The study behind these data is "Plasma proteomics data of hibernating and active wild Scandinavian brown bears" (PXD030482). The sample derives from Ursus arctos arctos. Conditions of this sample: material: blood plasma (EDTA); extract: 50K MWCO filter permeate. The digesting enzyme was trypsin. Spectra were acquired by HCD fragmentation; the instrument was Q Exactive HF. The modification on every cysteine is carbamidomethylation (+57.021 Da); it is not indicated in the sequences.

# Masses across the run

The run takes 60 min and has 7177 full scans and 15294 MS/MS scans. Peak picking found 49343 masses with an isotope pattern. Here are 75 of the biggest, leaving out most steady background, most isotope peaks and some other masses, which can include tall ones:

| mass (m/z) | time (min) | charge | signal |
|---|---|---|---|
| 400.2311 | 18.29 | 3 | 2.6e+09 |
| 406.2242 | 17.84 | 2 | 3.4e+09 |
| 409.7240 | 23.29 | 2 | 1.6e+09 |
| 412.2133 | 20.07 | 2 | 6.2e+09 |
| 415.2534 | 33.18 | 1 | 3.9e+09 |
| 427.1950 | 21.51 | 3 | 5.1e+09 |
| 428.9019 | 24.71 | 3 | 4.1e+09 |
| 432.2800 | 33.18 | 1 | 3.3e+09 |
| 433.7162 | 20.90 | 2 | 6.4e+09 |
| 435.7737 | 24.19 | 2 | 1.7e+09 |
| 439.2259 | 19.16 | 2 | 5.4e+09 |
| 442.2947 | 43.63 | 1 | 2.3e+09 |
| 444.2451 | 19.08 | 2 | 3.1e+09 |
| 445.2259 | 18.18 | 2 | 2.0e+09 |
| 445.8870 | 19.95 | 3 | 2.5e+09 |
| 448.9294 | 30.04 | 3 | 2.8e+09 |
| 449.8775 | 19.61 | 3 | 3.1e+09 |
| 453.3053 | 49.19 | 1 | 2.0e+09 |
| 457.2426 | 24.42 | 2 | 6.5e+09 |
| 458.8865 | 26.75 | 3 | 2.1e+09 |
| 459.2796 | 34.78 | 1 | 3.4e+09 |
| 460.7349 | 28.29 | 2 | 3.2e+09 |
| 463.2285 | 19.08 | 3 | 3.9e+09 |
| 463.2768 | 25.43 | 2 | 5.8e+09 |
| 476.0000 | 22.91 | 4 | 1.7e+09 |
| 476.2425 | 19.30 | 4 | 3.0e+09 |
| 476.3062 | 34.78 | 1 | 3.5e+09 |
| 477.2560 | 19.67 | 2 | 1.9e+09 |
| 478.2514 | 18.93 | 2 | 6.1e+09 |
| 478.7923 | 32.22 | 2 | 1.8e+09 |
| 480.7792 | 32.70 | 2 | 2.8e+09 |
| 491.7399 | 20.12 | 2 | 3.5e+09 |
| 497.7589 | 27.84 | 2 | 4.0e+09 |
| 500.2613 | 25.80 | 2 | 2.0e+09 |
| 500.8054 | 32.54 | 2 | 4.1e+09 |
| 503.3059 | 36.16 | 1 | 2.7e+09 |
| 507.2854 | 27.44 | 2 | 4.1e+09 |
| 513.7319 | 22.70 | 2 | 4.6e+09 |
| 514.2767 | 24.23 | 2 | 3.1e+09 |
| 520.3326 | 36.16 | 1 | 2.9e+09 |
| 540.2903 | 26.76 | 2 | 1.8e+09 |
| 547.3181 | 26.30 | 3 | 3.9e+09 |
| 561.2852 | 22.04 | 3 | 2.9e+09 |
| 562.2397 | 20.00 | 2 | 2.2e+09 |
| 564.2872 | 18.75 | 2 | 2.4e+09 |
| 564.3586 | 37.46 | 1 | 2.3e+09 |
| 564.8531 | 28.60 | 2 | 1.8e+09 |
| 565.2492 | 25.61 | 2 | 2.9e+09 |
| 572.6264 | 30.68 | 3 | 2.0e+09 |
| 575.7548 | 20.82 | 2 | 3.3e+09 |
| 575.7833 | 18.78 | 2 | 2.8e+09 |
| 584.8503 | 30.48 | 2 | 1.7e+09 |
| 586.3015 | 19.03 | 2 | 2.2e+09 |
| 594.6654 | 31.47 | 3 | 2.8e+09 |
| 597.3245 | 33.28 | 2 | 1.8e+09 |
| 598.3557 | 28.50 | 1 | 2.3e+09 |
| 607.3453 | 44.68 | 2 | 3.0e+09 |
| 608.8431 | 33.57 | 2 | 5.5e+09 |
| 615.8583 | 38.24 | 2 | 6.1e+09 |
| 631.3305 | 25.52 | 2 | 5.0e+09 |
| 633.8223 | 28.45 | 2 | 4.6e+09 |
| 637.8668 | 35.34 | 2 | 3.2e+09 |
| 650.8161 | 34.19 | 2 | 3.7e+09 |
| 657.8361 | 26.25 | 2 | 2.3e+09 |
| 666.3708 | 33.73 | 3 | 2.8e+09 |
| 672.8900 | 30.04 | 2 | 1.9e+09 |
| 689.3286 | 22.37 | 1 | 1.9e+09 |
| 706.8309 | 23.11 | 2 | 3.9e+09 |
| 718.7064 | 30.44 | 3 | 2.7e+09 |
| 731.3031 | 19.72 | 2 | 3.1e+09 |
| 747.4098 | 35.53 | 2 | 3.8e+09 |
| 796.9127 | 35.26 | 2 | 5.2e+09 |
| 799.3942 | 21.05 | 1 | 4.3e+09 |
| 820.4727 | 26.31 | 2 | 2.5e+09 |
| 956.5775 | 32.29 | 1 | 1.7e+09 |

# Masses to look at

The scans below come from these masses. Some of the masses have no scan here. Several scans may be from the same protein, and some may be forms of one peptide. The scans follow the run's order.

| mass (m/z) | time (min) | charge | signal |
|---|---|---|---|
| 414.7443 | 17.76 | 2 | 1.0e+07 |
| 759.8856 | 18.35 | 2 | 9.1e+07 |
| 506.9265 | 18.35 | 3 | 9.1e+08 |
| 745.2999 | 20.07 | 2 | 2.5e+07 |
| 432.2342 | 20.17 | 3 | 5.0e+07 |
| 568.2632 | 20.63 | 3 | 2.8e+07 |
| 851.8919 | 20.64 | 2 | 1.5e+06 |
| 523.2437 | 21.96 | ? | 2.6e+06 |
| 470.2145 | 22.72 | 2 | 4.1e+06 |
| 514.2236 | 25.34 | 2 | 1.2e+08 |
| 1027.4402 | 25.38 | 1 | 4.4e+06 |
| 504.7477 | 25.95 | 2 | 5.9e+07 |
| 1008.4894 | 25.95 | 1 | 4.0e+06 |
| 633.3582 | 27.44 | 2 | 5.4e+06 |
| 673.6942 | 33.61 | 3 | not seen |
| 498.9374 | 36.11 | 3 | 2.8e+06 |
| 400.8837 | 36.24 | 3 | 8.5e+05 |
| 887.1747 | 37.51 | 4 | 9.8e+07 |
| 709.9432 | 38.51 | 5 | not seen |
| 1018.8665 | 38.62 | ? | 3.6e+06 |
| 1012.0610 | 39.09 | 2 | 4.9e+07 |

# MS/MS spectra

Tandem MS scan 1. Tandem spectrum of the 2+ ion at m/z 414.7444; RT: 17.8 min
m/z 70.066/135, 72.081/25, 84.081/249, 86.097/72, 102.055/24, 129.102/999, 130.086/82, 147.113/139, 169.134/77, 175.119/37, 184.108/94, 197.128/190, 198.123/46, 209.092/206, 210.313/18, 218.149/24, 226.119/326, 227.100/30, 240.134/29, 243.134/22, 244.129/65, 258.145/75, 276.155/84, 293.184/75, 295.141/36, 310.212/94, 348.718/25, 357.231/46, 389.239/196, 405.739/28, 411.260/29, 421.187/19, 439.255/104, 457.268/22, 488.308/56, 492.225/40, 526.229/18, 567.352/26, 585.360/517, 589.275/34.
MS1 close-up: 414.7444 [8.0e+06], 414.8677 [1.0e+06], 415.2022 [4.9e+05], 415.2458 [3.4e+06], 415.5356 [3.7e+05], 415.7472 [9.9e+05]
Match: DKPVLEK
Conf.: near certain
Alternatives: n/a
Assigned peaks: 70.066 imm. P; 72.081 imm. V; 84.081 imm. K-NH3; 86.097 imm. L/I; 102.055 imm. E; 129.102 y1-H2O; 130.086 y1-NH3; 147.113 y1; 169.134 internal-PV-CO; 197.128 internal-PV; 226.119 b2-H2O; 227.100 b2-NH3; 243.134 internal-LE; 244.129 b2; 258.145 y2-H2O; 276.155 y2; 293.184 y5++; 310.212 internal-PVL; 348.718 y6-NH3++; 357.231 y6++; 389.239 y3; 405.739 prec-H2O++; 439.255 internal-PVLE; 488.308 y4; 567.352 y5-H2O; 585.360 y5

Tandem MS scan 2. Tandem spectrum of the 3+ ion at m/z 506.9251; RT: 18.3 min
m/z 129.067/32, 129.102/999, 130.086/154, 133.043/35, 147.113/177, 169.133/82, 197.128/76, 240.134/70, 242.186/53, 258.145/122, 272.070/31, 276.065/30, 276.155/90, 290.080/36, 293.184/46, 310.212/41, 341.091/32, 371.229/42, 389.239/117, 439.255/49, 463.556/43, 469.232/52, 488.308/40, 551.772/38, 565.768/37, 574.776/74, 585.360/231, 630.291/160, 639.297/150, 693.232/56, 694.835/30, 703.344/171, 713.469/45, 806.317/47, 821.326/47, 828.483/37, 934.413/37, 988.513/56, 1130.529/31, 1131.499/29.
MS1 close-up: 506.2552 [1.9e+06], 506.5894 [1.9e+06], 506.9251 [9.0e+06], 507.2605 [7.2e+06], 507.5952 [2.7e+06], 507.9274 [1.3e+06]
Relative to scan 1, this peptide measures about 690.28 Da heavier. The peaks in common include that scan's y1, y2, y3, y4, y5 and y5++. Shifted by that mass: that scan's b2 to 934.413 (b7 here).
Match: LKECCDKPVLEK
Conf.: near certain
Alternatives: n/a
Assigned peaks: 129.102 y1-H2O; 130.086 y1-NH3; 133.043 imm. C(cam); 147.113 y1; 169.133 internal-PV-CO; 197.128 internal-PV; 242.186 b2; 258.145 y2-H2O; 272.070 internal-EC-H2O; 276.065 internal-CD; 276.155 y2; 290.080 internal-EC; 293.184 y5++; 310.212 internal-PVL; 371.229 b3; 389.239 y3; 439.255 internal-PVLE; 469.232 y11+++; 488.308 y4; 565.768 b9++; 574.776 y9++; 585.360 y5; 630.291 y10-H2O++; 639.297 y10++; 694.835 y11-NH3++; 703.344 y11++; 806.317 b6; 828.483 y7; 934.413 b7; 988.513 y8; 1130.529 b9

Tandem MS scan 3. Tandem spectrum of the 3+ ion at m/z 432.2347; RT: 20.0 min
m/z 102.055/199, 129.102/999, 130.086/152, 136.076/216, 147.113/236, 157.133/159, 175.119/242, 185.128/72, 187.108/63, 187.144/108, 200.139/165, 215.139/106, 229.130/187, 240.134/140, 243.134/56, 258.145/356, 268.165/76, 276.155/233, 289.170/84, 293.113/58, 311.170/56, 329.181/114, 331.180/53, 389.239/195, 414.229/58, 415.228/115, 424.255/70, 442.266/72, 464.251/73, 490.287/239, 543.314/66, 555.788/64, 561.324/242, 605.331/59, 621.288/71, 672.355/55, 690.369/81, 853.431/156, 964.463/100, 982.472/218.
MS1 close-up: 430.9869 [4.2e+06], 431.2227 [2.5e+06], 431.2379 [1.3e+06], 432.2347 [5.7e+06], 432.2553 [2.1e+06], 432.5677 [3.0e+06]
Match: LAKEYEATLEK
Conf.: near certain
Alternatives: n/a
Assigned peaks: 102.055 imm. E; 129.102 y1-H2O; 130.086 y1-NH3; 136.076 imm. Y; 147.113 y1; 157.133 a2; 185.128 b2; 187.144 internal-TL-CO; 200.139 internal-AK; 215.139 internal-TL; 243.134 internal-LE; 258.145 y2-H2O; 276.155 y2; 293.113 internal-EY; 311.170 internal-AKE-H2O; 329.181 internal-AKE; 389.239 y3; 424.255 b4-H2O; 442.266 b4; 490.287 y4; 543.314 y5-H2O; 555.788 y9++; 561.324 y5; 605.331 b5; 672.355 y6-H2O; 690.369 y6; 853.431 y7; 964.463 y8-H2O; 982.472 y8

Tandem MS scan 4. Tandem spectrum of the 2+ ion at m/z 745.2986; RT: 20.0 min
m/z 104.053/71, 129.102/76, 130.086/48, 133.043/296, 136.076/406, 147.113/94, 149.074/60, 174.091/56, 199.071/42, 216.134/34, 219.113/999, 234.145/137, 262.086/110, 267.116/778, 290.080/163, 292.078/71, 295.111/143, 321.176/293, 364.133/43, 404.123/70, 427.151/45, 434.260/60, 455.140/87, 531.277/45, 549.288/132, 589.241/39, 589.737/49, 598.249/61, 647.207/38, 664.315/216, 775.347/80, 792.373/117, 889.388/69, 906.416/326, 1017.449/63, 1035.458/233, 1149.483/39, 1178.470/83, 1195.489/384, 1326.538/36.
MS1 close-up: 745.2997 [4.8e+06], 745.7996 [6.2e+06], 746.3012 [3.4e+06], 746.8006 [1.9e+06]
Match: YMCENQDS(+27.99)ISSK
Conf.: very likely
Alternatives: n/a
Assigned peaks: 104.053 imm. M; 129.102 y1-H2O; 130.086 y1-NH3; 133.043 imm. C(cam); 136.076 imm. Y; 147.113 y1; 216.134 y2-H2O; 234.145 y2; 262.086 internal-CE-CO; 267.116 a2; 290.080 internal-CE; 292.078 internal-MC; 295.111 b2; 321.176 y3; 404.123 internal-CEN; 427.151 a3; 434.260 y4; 455.140 b3; 531.277 y5-H2O; 549.288 y5; 589.241 y10-H2O++; 589.737 y10-NH3++; 598.249 y10++; 664.315 y6; 775.347 y7-NH3; 792.373 y7; 889.388 y8-NH3; 906.416 y8; 1017.449 y9-H2O; 1035.458 y9; 1178.470 y10-NH3; 1195.489 y10; 1326.538 y11

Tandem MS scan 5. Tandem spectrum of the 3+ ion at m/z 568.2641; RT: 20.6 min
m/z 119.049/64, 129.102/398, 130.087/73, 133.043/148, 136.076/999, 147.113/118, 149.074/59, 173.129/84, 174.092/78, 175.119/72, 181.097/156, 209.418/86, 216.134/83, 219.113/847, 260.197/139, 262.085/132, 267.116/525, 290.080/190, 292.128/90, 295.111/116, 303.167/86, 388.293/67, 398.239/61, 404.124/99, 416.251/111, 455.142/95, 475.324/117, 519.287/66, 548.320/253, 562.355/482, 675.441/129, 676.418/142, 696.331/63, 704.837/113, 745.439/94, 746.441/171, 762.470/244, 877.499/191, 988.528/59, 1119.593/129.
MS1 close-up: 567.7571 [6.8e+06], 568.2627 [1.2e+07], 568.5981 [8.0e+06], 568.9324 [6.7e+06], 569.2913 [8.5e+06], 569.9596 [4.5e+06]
Against scan 4, this peptide measures about 213.19 Da heavier. The peaks in common include that scan's b2, b3 and y1. Moved by the same mass, divided by the ion's charge: that scan's y5 to 762.470 (y7 here), y6 to 877.499 (y8 here), y8 to 1119.593 (y10 here), y10++ to 704.837 (y12++ here).
Match: YMCENQDSISSKLK
Conf.: near certain
Alternatives: n/a
Assigned peaks: 129.102 y1-H2O; 130.087 y1-NH3; 133.043 imm. C(cam); 136.076 imm. Y; 147.113 y1; 216.134 internal-SK; 260.197 y2; 262.085 internal-CE-CO; 267.116 a2; 290.080 internal-CE; 295.111 b2; 303.167 internal-SSK; 388.293 y3; 404.124 internal-CEN; 416.251 internal-ISSK; 455.142 b3; 475.324 y4; 562.355 y5; 675.441 y6; 696.331 y12-NH3++; 704.837 y12++; 745.439 y7-NH3; 762.470 y7; 877.499 y8; 988.528 y9-NH3; 1119.593 y10

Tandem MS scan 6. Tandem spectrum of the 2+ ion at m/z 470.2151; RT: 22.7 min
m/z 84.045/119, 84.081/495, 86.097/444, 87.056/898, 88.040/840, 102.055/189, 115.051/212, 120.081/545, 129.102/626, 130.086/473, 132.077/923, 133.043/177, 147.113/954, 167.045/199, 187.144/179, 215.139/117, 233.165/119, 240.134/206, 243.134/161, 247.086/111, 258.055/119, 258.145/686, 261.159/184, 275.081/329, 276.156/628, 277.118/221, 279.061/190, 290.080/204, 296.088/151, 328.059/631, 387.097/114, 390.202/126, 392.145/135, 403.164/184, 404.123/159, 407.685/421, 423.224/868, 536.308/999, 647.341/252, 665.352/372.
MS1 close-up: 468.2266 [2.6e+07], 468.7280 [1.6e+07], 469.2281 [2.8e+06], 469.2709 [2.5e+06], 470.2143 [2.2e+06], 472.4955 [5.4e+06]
Match: NCELFEK
Conf.: near certain
Alternatives: n/a
Assigned peaks: 84.045 imm. E-H2O; 84.081 imm. K-NH3; 86.097 imm. L/I; 87.056 a1; 102.055 imm. E; 120.081 imm. F; 129.102 y1-H2O; 130.086 y1-NH3; 133.043 imm. C(cam); 147.113 y1; 215.139 internal-EL-CO; 233.165 internal-LF-CO; 243.134 internal-EL; 247.086 a2; 258.055 b2-NH3; 258.145 y2-H2O; 261.159 internal-LF; 275.081 b2; 276.156 y2; 277.118 internal-FE; 290.080 internal-CE; 387.097 b3-NH3; 390.202 internal-ELF; 403.164 internal-CEL; 404.123 b3; 423.224 y3; 536.308 y4; 647.341 y5-H2O; 665.352 y5

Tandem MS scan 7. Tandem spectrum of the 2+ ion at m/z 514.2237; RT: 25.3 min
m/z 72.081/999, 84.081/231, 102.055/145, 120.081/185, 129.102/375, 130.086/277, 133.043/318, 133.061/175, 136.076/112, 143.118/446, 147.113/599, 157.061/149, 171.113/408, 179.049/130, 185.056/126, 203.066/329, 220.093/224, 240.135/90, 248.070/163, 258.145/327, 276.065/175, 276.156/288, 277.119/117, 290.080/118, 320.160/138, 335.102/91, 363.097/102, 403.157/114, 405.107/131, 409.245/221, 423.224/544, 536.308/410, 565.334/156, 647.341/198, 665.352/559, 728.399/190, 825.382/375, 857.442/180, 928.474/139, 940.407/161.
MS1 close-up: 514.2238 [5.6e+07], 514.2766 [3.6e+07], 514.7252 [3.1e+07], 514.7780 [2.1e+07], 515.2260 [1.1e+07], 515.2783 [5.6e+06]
Against scan 6, this peptide measures about 88.02 Da heavier. Recurring here: scan 6's y1, y2, y3, y4 and y5. Moved by the same mass: scan 6's b2 to 363.097 (b3 here).
Match: SN(+0.98)CELFEK
Conf.: near certain
Alternatives: n/a
Assigned peaks: 84.081 imm. K-NH3; 102.055 imm. E; 120.081 imm. F; 129.102 y1-H2O; 130.086 y1-NH3; 133.043 imm. C(cam); 147.113 y1; 185.056 b2-H2O; 203.066 b2; 248.070 internal-N(+0.98)C-CO; 258.145 y2-H2O; 276.065 internal-N(+0.98)C; 276.156 y2; 277.119 internal-FE; 290.080 internal-CE; 335.102 a3; 363.097 b3; 405.107 internal-N(+0.98)CE; 423.224 y3; 536.308 y4; 647.341 y5-H2O; 665.352 y5; 825.382 y6; 940.407 y7

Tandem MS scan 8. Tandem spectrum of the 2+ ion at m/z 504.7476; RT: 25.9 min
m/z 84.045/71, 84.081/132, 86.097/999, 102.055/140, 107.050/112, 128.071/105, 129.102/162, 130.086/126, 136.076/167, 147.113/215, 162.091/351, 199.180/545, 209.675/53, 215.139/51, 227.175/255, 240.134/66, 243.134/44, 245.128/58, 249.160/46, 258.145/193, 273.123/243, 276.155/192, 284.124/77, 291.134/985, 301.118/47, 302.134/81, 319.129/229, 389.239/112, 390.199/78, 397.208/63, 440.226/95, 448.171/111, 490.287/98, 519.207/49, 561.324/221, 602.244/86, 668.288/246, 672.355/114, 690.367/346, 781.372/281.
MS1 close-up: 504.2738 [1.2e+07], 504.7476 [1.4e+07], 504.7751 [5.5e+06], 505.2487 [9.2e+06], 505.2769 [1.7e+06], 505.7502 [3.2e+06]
Against scan 3, this peptide measures about 286.20 Da lighter. Recurring here: scan 3's y1, y2, y3, y4, y5 and y6. Shifted by that mass: that scan's b5 to 319.129 (b2 here).
Match: (+26.02)-EYEATLEK
Conf.: very likely
Alternatives: n/a
Assigned peaks: 84.045 imm. E-H2O; 84.081 imm. K-NH3; 86.097 imm. L/I; 102.055 imm. E; 128.071 a1; 129.102 y1-H2O; 130.086 y1-NH3; 136.076 imm. Y; 147.113 y1; 215.139 internal-TL; 243.134 internal-LE; 258.145 y2-H2O; 276.155 y2; 284.124 internal-EAT-H2O; 291.134 a2; 301.118 b2-H2O; 302.134 internal-EAT; 319.129 b2; 389.239 y3; 448.171 b3; 490.287 y4; 519.207 b4; 561.324 y5; 602.244 b5-H2O; 672.355 y6-H2O; 690.367 y6

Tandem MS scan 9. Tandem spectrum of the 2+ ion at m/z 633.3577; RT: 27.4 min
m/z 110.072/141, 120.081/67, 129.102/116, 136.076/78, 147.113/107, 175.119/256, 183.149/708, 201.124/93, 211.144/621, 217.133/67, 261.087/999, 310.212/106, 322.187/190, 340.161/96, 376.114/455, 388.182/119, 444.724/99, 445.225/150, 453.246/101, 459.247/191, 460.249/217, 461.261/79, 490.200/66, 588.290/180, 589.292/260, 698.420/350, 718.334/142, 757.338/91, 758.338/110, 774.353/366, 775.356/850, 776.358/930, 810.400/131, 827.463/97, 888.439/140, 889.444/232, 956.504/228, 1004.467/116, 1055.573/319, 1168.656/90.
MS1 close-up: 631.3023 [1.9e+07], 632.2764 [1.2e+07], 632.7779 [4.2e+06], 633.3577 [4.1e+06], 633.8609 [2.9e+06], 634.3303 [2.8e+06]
Match: PLVEEPQNLVK
Conf.: near certain
Alternatives: n/a
Assigned peaks: 129.102 y1-H2O; 147.113 y1; 183.149 a2; 211.144 b2; 310.212 b3; 340.161 internal-PQN; 453.246 internal-PQNL; 698.420 y6; 827.463 y7; 889.444 b8-H2O; 956.504 y8; 1055.573 y9; 1168.656 y10

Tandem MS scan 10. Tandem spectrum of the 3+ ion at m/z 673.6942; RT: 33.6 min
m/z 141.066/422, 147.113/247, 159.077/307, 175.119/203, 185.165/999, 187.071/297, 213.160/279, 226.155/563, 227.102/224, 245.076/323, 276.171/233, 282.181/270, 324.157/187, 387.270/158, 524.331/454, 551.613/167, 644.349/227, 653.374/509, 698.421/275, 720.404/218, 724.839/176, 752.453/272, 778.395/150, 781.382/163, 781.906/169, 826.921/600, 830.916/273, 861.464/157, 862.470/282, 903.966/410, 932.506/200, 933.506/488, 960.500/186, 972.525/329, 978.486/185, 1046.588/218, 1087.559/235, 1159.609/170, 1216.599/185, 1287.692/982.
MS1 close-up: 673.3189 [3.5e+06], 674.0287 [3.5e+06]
Match: VLDEFKPLVEEPQNLVK with a sodium ion in place of a proton (+21.982 Da); the site is not settled
Conf.: toss-up
Alternatives: n/a
Assigned peaks: 147.113 y1; 185.165 a2; 213.160 b2; 644.349 y11++; 698.421 y6; 830.916 b14++; 903.966 y15++; 960.500 y16++; 978.486 y8; 1287.692 y11

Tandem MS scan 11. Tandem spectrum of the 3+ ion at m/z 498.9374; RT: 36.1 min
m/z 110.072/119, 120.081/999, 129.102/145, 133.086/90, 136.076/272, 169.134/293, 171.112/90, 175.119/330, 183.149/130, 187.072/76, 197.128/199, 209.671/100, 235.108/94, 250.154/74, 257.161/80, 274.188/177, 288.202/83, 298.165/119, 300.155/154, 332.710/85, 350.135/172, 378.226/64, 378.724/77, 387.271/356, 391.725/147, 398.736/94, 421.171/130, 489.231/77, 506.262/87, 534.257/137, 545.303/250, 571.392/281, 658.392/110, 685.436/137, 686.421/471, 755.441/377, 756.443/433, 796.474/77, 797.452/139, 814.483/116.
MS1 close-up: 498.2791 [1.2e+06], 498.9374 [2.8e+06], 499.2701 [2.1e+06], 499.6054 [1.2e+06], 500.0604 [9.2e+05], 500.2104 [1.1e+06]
Match: LGEYAFQN(+0.98)ALLVR
Conf.: very likely
Alternatives: n/a
Assigned peaks: 120.081 imm. F; 136.076 imm. Y; 171.112 b2; 175.119 y1; 187.072 internal-GE; 235.108 internal-YA; 257.161 y2-NH3; 274.188 y2; 300.155 b3; 350.135 internal-GEY; 387.271 y3; 421.171 internal-GEYA; 506.262 a5; 534.257 b5; 571.392 y5; 686.421 y6; 797.452 y7-NH3; 814.483 y7

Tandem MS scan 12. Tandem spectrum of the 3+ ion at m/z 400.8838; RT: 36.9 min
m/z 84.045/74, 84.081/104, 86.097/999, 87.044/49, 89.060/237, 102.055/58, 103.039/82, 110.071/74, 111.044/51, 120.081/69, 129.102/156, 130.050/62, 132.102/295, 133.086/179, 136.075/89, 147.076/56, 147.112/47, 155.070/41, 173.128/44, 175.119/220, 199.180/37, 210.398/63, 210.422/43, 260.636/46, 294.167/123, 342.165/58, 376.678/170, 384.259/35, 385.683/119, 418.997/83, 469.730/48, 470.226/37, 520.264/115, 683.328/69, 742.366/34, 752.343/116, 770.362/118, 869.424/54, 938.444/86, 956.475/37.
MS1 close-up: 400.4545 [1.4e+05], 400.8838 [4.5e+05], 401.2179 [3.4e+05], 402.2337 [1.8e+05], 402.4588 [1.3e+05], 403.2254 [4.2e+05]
Match: RHPEYSVSLL
Conf.: near certain
Alternatives: n/a
Assigned peaks: 84.045 imm. E-H2O; 86.097 imm. L/I; 102.055 imm. E; 110.071 imm. H; 132.102 y1; 136.075 imm. Y; 260.636 b4++; 294.167 b2; 342.165 b5++; 376.678 b6-H2O++; 385.683 b6++; 469.730 b8-H2O++; 470.226 b8-NH3++; 520.264 b4; 683.328 b5; 742.366 a6; 752.343 b6-H2O; 770.362 b6; 869.424 b7; 938.444 b8-H2O; 956.475 b8

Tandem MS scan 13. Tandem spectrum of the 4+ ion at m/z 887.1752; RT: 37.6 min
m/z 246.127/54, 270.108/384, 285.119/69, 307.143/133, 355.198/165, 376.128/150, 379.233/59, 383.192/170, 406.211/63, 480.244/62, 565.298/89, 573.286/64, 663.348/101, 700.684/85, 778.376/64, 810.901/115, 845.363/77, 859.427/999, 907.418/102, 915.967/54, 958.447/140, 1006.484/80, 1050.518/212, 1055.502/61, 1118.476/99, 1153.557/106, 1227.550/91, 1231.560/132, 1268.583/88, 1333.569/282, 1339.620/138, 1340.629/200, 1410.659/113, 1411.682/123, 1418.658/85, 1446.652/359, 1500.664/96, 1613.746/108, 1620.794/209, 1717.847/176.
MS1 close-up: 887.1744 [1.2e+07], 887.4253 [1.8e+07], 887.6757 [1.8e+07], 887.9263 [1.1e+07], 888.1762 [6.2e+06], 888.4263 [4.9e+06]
Match: SQCLSEVERDELPGDLPPLAADFVEDKEVCK
Conf.: near certain
Alternatives: n/a
Assigned peaks: 270.108 internal-PGD; 307.143 y2; 376.128 b3; 379.233 internal-PPLA; 383.192 internal-LPGD; 406.211 y3; 480.244 internal-PGDLP; 565.298 internal-PPLAAD; 573.286 y15+++; 663.348 y5; 700.684 y19+++; 778.376 y6; 810.901 y14++; 859.427 y15++; 907.418 y7; 915.967 y16++; 1006.484 y8; 1050.518 y19++; 1153.557 y9; 1268.583 y10; 1333.569 b11; 1339.620 y11; 1340.629 y11 iso1; 1410.659 y12; 1418.658 a12; 1446.652 b12; 1620.794 y14; 1717.847 y15

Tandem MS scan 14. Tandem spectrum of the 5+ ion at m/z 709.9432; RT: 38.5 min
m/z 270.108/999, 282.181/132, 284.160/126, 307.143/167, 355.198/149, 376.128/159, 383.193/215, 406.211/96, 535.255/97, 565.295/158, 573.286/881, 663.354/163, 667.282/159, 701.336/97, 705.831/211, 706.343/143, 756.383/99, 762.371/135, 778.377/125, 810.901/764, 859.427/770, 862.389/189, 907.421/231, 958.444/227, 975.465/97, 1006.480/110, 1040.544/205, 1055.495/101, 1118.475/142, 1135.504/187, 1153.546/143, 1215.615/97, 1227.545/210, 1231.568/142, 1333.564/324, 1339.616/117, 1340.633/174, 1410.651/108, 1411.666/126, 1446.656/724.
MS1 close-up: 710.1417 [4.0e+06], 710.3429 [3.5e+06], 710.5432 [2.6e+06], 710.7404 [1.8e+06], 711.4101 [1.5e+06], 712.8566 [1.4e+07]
The same neutral mass as scan 13, at another charge. The peaks in common include that scan's y7, y8, y9, y11, y12, y14++, y15++ and y15+++.
Match: SQCLSEVERDELPGDLPPLAADFVEDKEVCK
Conf.: near certain
Alternatives: n/a
Assigned peaks: 270.108 internal-PGD; 282.181 internal-PLA; 307.143 y2; 376.128 b3; 383.193 internal-LPGD; 406.211 y3; 535.255 y4; 565.295 internal-PPLAAD; 573.286 y15+++; 663.354 y5; 667.282 b11++; 705.831 y12++; 706.343 prec-H2O^5; 762.371 y13++; 778.377 y6; 810.901 y14++; 859.427 y15++; 907.421 y7; 1006.480 y8; 1153.546 y9; 1333.564 b11; 1339.616 y11; 1410.651 y12; 1411.666 y12 iso1; 1446.656 b12

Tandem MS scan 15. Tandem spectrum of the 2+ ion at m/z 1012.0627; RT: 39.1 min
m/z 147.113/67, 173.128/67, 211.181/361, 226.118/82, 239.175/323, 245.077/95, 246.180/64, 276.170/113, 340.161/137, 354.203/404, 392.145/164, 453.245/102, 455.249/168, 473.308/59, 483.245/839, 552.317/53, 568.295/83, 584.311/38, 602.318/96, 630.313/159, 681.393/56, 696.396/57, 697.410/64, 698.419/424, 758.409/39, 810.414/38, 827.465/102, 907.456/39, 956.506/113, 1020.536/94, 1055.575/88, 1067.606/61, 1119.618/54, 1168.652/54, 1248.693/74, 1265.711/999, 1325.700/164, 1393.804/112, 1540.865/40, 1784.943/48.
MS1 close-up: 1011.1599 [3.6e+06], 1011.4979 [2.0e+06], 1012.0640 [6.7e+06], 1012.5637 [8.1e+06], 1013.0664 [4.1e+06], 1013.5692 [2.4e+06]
Against scan 9, this peptide measures about 757.41 Da heavier. Shared peaks include that scan's y1, y6, y7, y8, y9 and y10. Moved by the same mass: scan 9's b3 to 1067.606 (b9 here).
Match: (+26.02)-VLDEFKPLVEEPQNLVK
Conf.: very likely
Alternatives: n/a
Assigned peaks: 147.113 y1; 211.181 a2; 226.118 internal-PQ; 239.175 b2; 245.077 internal-DE; 246.180 y2; 276.170 internal-FK; 340.161 internal-PQN; 354.203 b3; 392.145 internal-DEF; 453.245 internal-PQNL; 455.249 a4; 473.308 y4; 483.245 b4; 552.317 internal-PQNLV; 568.295 internal-PLVEE; 602.318 a5; 630.313 b5; 681.393 y6-NH3; 697.410 y12++; 698.419 y6; 758.409 b6; 827.465 y7; 956.506 y8; 1055.575 y9; 1067.606 b9; 1168.652 y10; 1248.693 y11-NH3; 1265.711 y11; 1325.700 b11; 1393.804 y12; 1540.865 y13; 1784.943 y15

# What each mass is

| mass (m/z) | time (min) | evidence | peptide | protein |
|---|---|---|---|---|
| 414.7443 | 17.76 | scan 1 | DKPVLEK | ALB |
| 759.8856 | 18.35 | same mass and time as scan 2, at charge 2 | LKECCDKPVLEK | ALB |
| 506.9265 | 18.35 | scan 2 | LKECCDKPVLEK | ALB |
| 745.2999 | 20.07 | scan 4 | YMCENQDS(+27.99)ISSK | ALB |
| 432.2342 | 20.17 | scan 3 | LAKEYEATLEK | ALB |
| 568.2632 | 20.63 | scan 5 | YMCENQDSISSKLK | ALB |
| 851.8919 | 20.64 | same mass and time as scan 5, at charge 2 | YMCENQDSISSKLK | ALB |
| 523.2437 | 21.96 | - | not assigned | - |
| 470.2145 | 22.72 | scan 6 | NCELFEK | ALB |
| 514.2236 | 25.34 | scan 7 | SN(+0.98)CELFEK | ALB |
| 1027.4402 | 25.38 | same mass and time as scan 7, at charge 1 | SN(+0.98)CELFEK | ALB |
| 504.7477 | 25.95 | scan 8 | (+26.02)-EYEATLEK | ALB |
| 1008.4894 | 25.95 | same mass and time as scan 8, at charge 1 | (+26.02)-EYEATLEK | ALB |
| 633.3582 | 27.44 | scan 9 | PLVEEPQNLVK | ALB |
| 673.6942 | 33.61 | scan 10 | VLDEFKPLVEEPQNLVK with a sodium ion in place of a proton (+21.982 Da); the site is not settled (only a guess) | ALB, if the peptide is right |
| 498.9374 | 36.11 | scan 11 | LGEYAFQN(+0.98)ALLVR | ALB |
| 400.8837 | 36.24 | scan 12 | RHPEYSVSLL | ALB |
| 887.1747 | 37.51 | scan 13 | SQCLSEVERDELPGDLPPLAADFVEDKEVCK | ALB |
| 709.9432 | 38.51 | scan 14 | SQCLSEVERDELPGDLPPLAADFVEDKEVCK | ALB |
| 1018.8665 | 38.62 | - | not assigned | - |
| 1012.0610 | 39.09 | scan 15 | (+26.02)-VLDEFKPLVEEPQNLVK | ALB |

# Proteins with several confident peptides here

- Scans 1, 2, 3, 4, 5, 6, 7, 8, 9, 11, 12, 13, 14 and 15: 13 peptides of Albumin (ALB, A0A384C9B0, Ursus maritimus). These scans cover residues 287-341, 361-370, 373-383 and 397-434 of its 608 residues. Scan 10 may belong here too.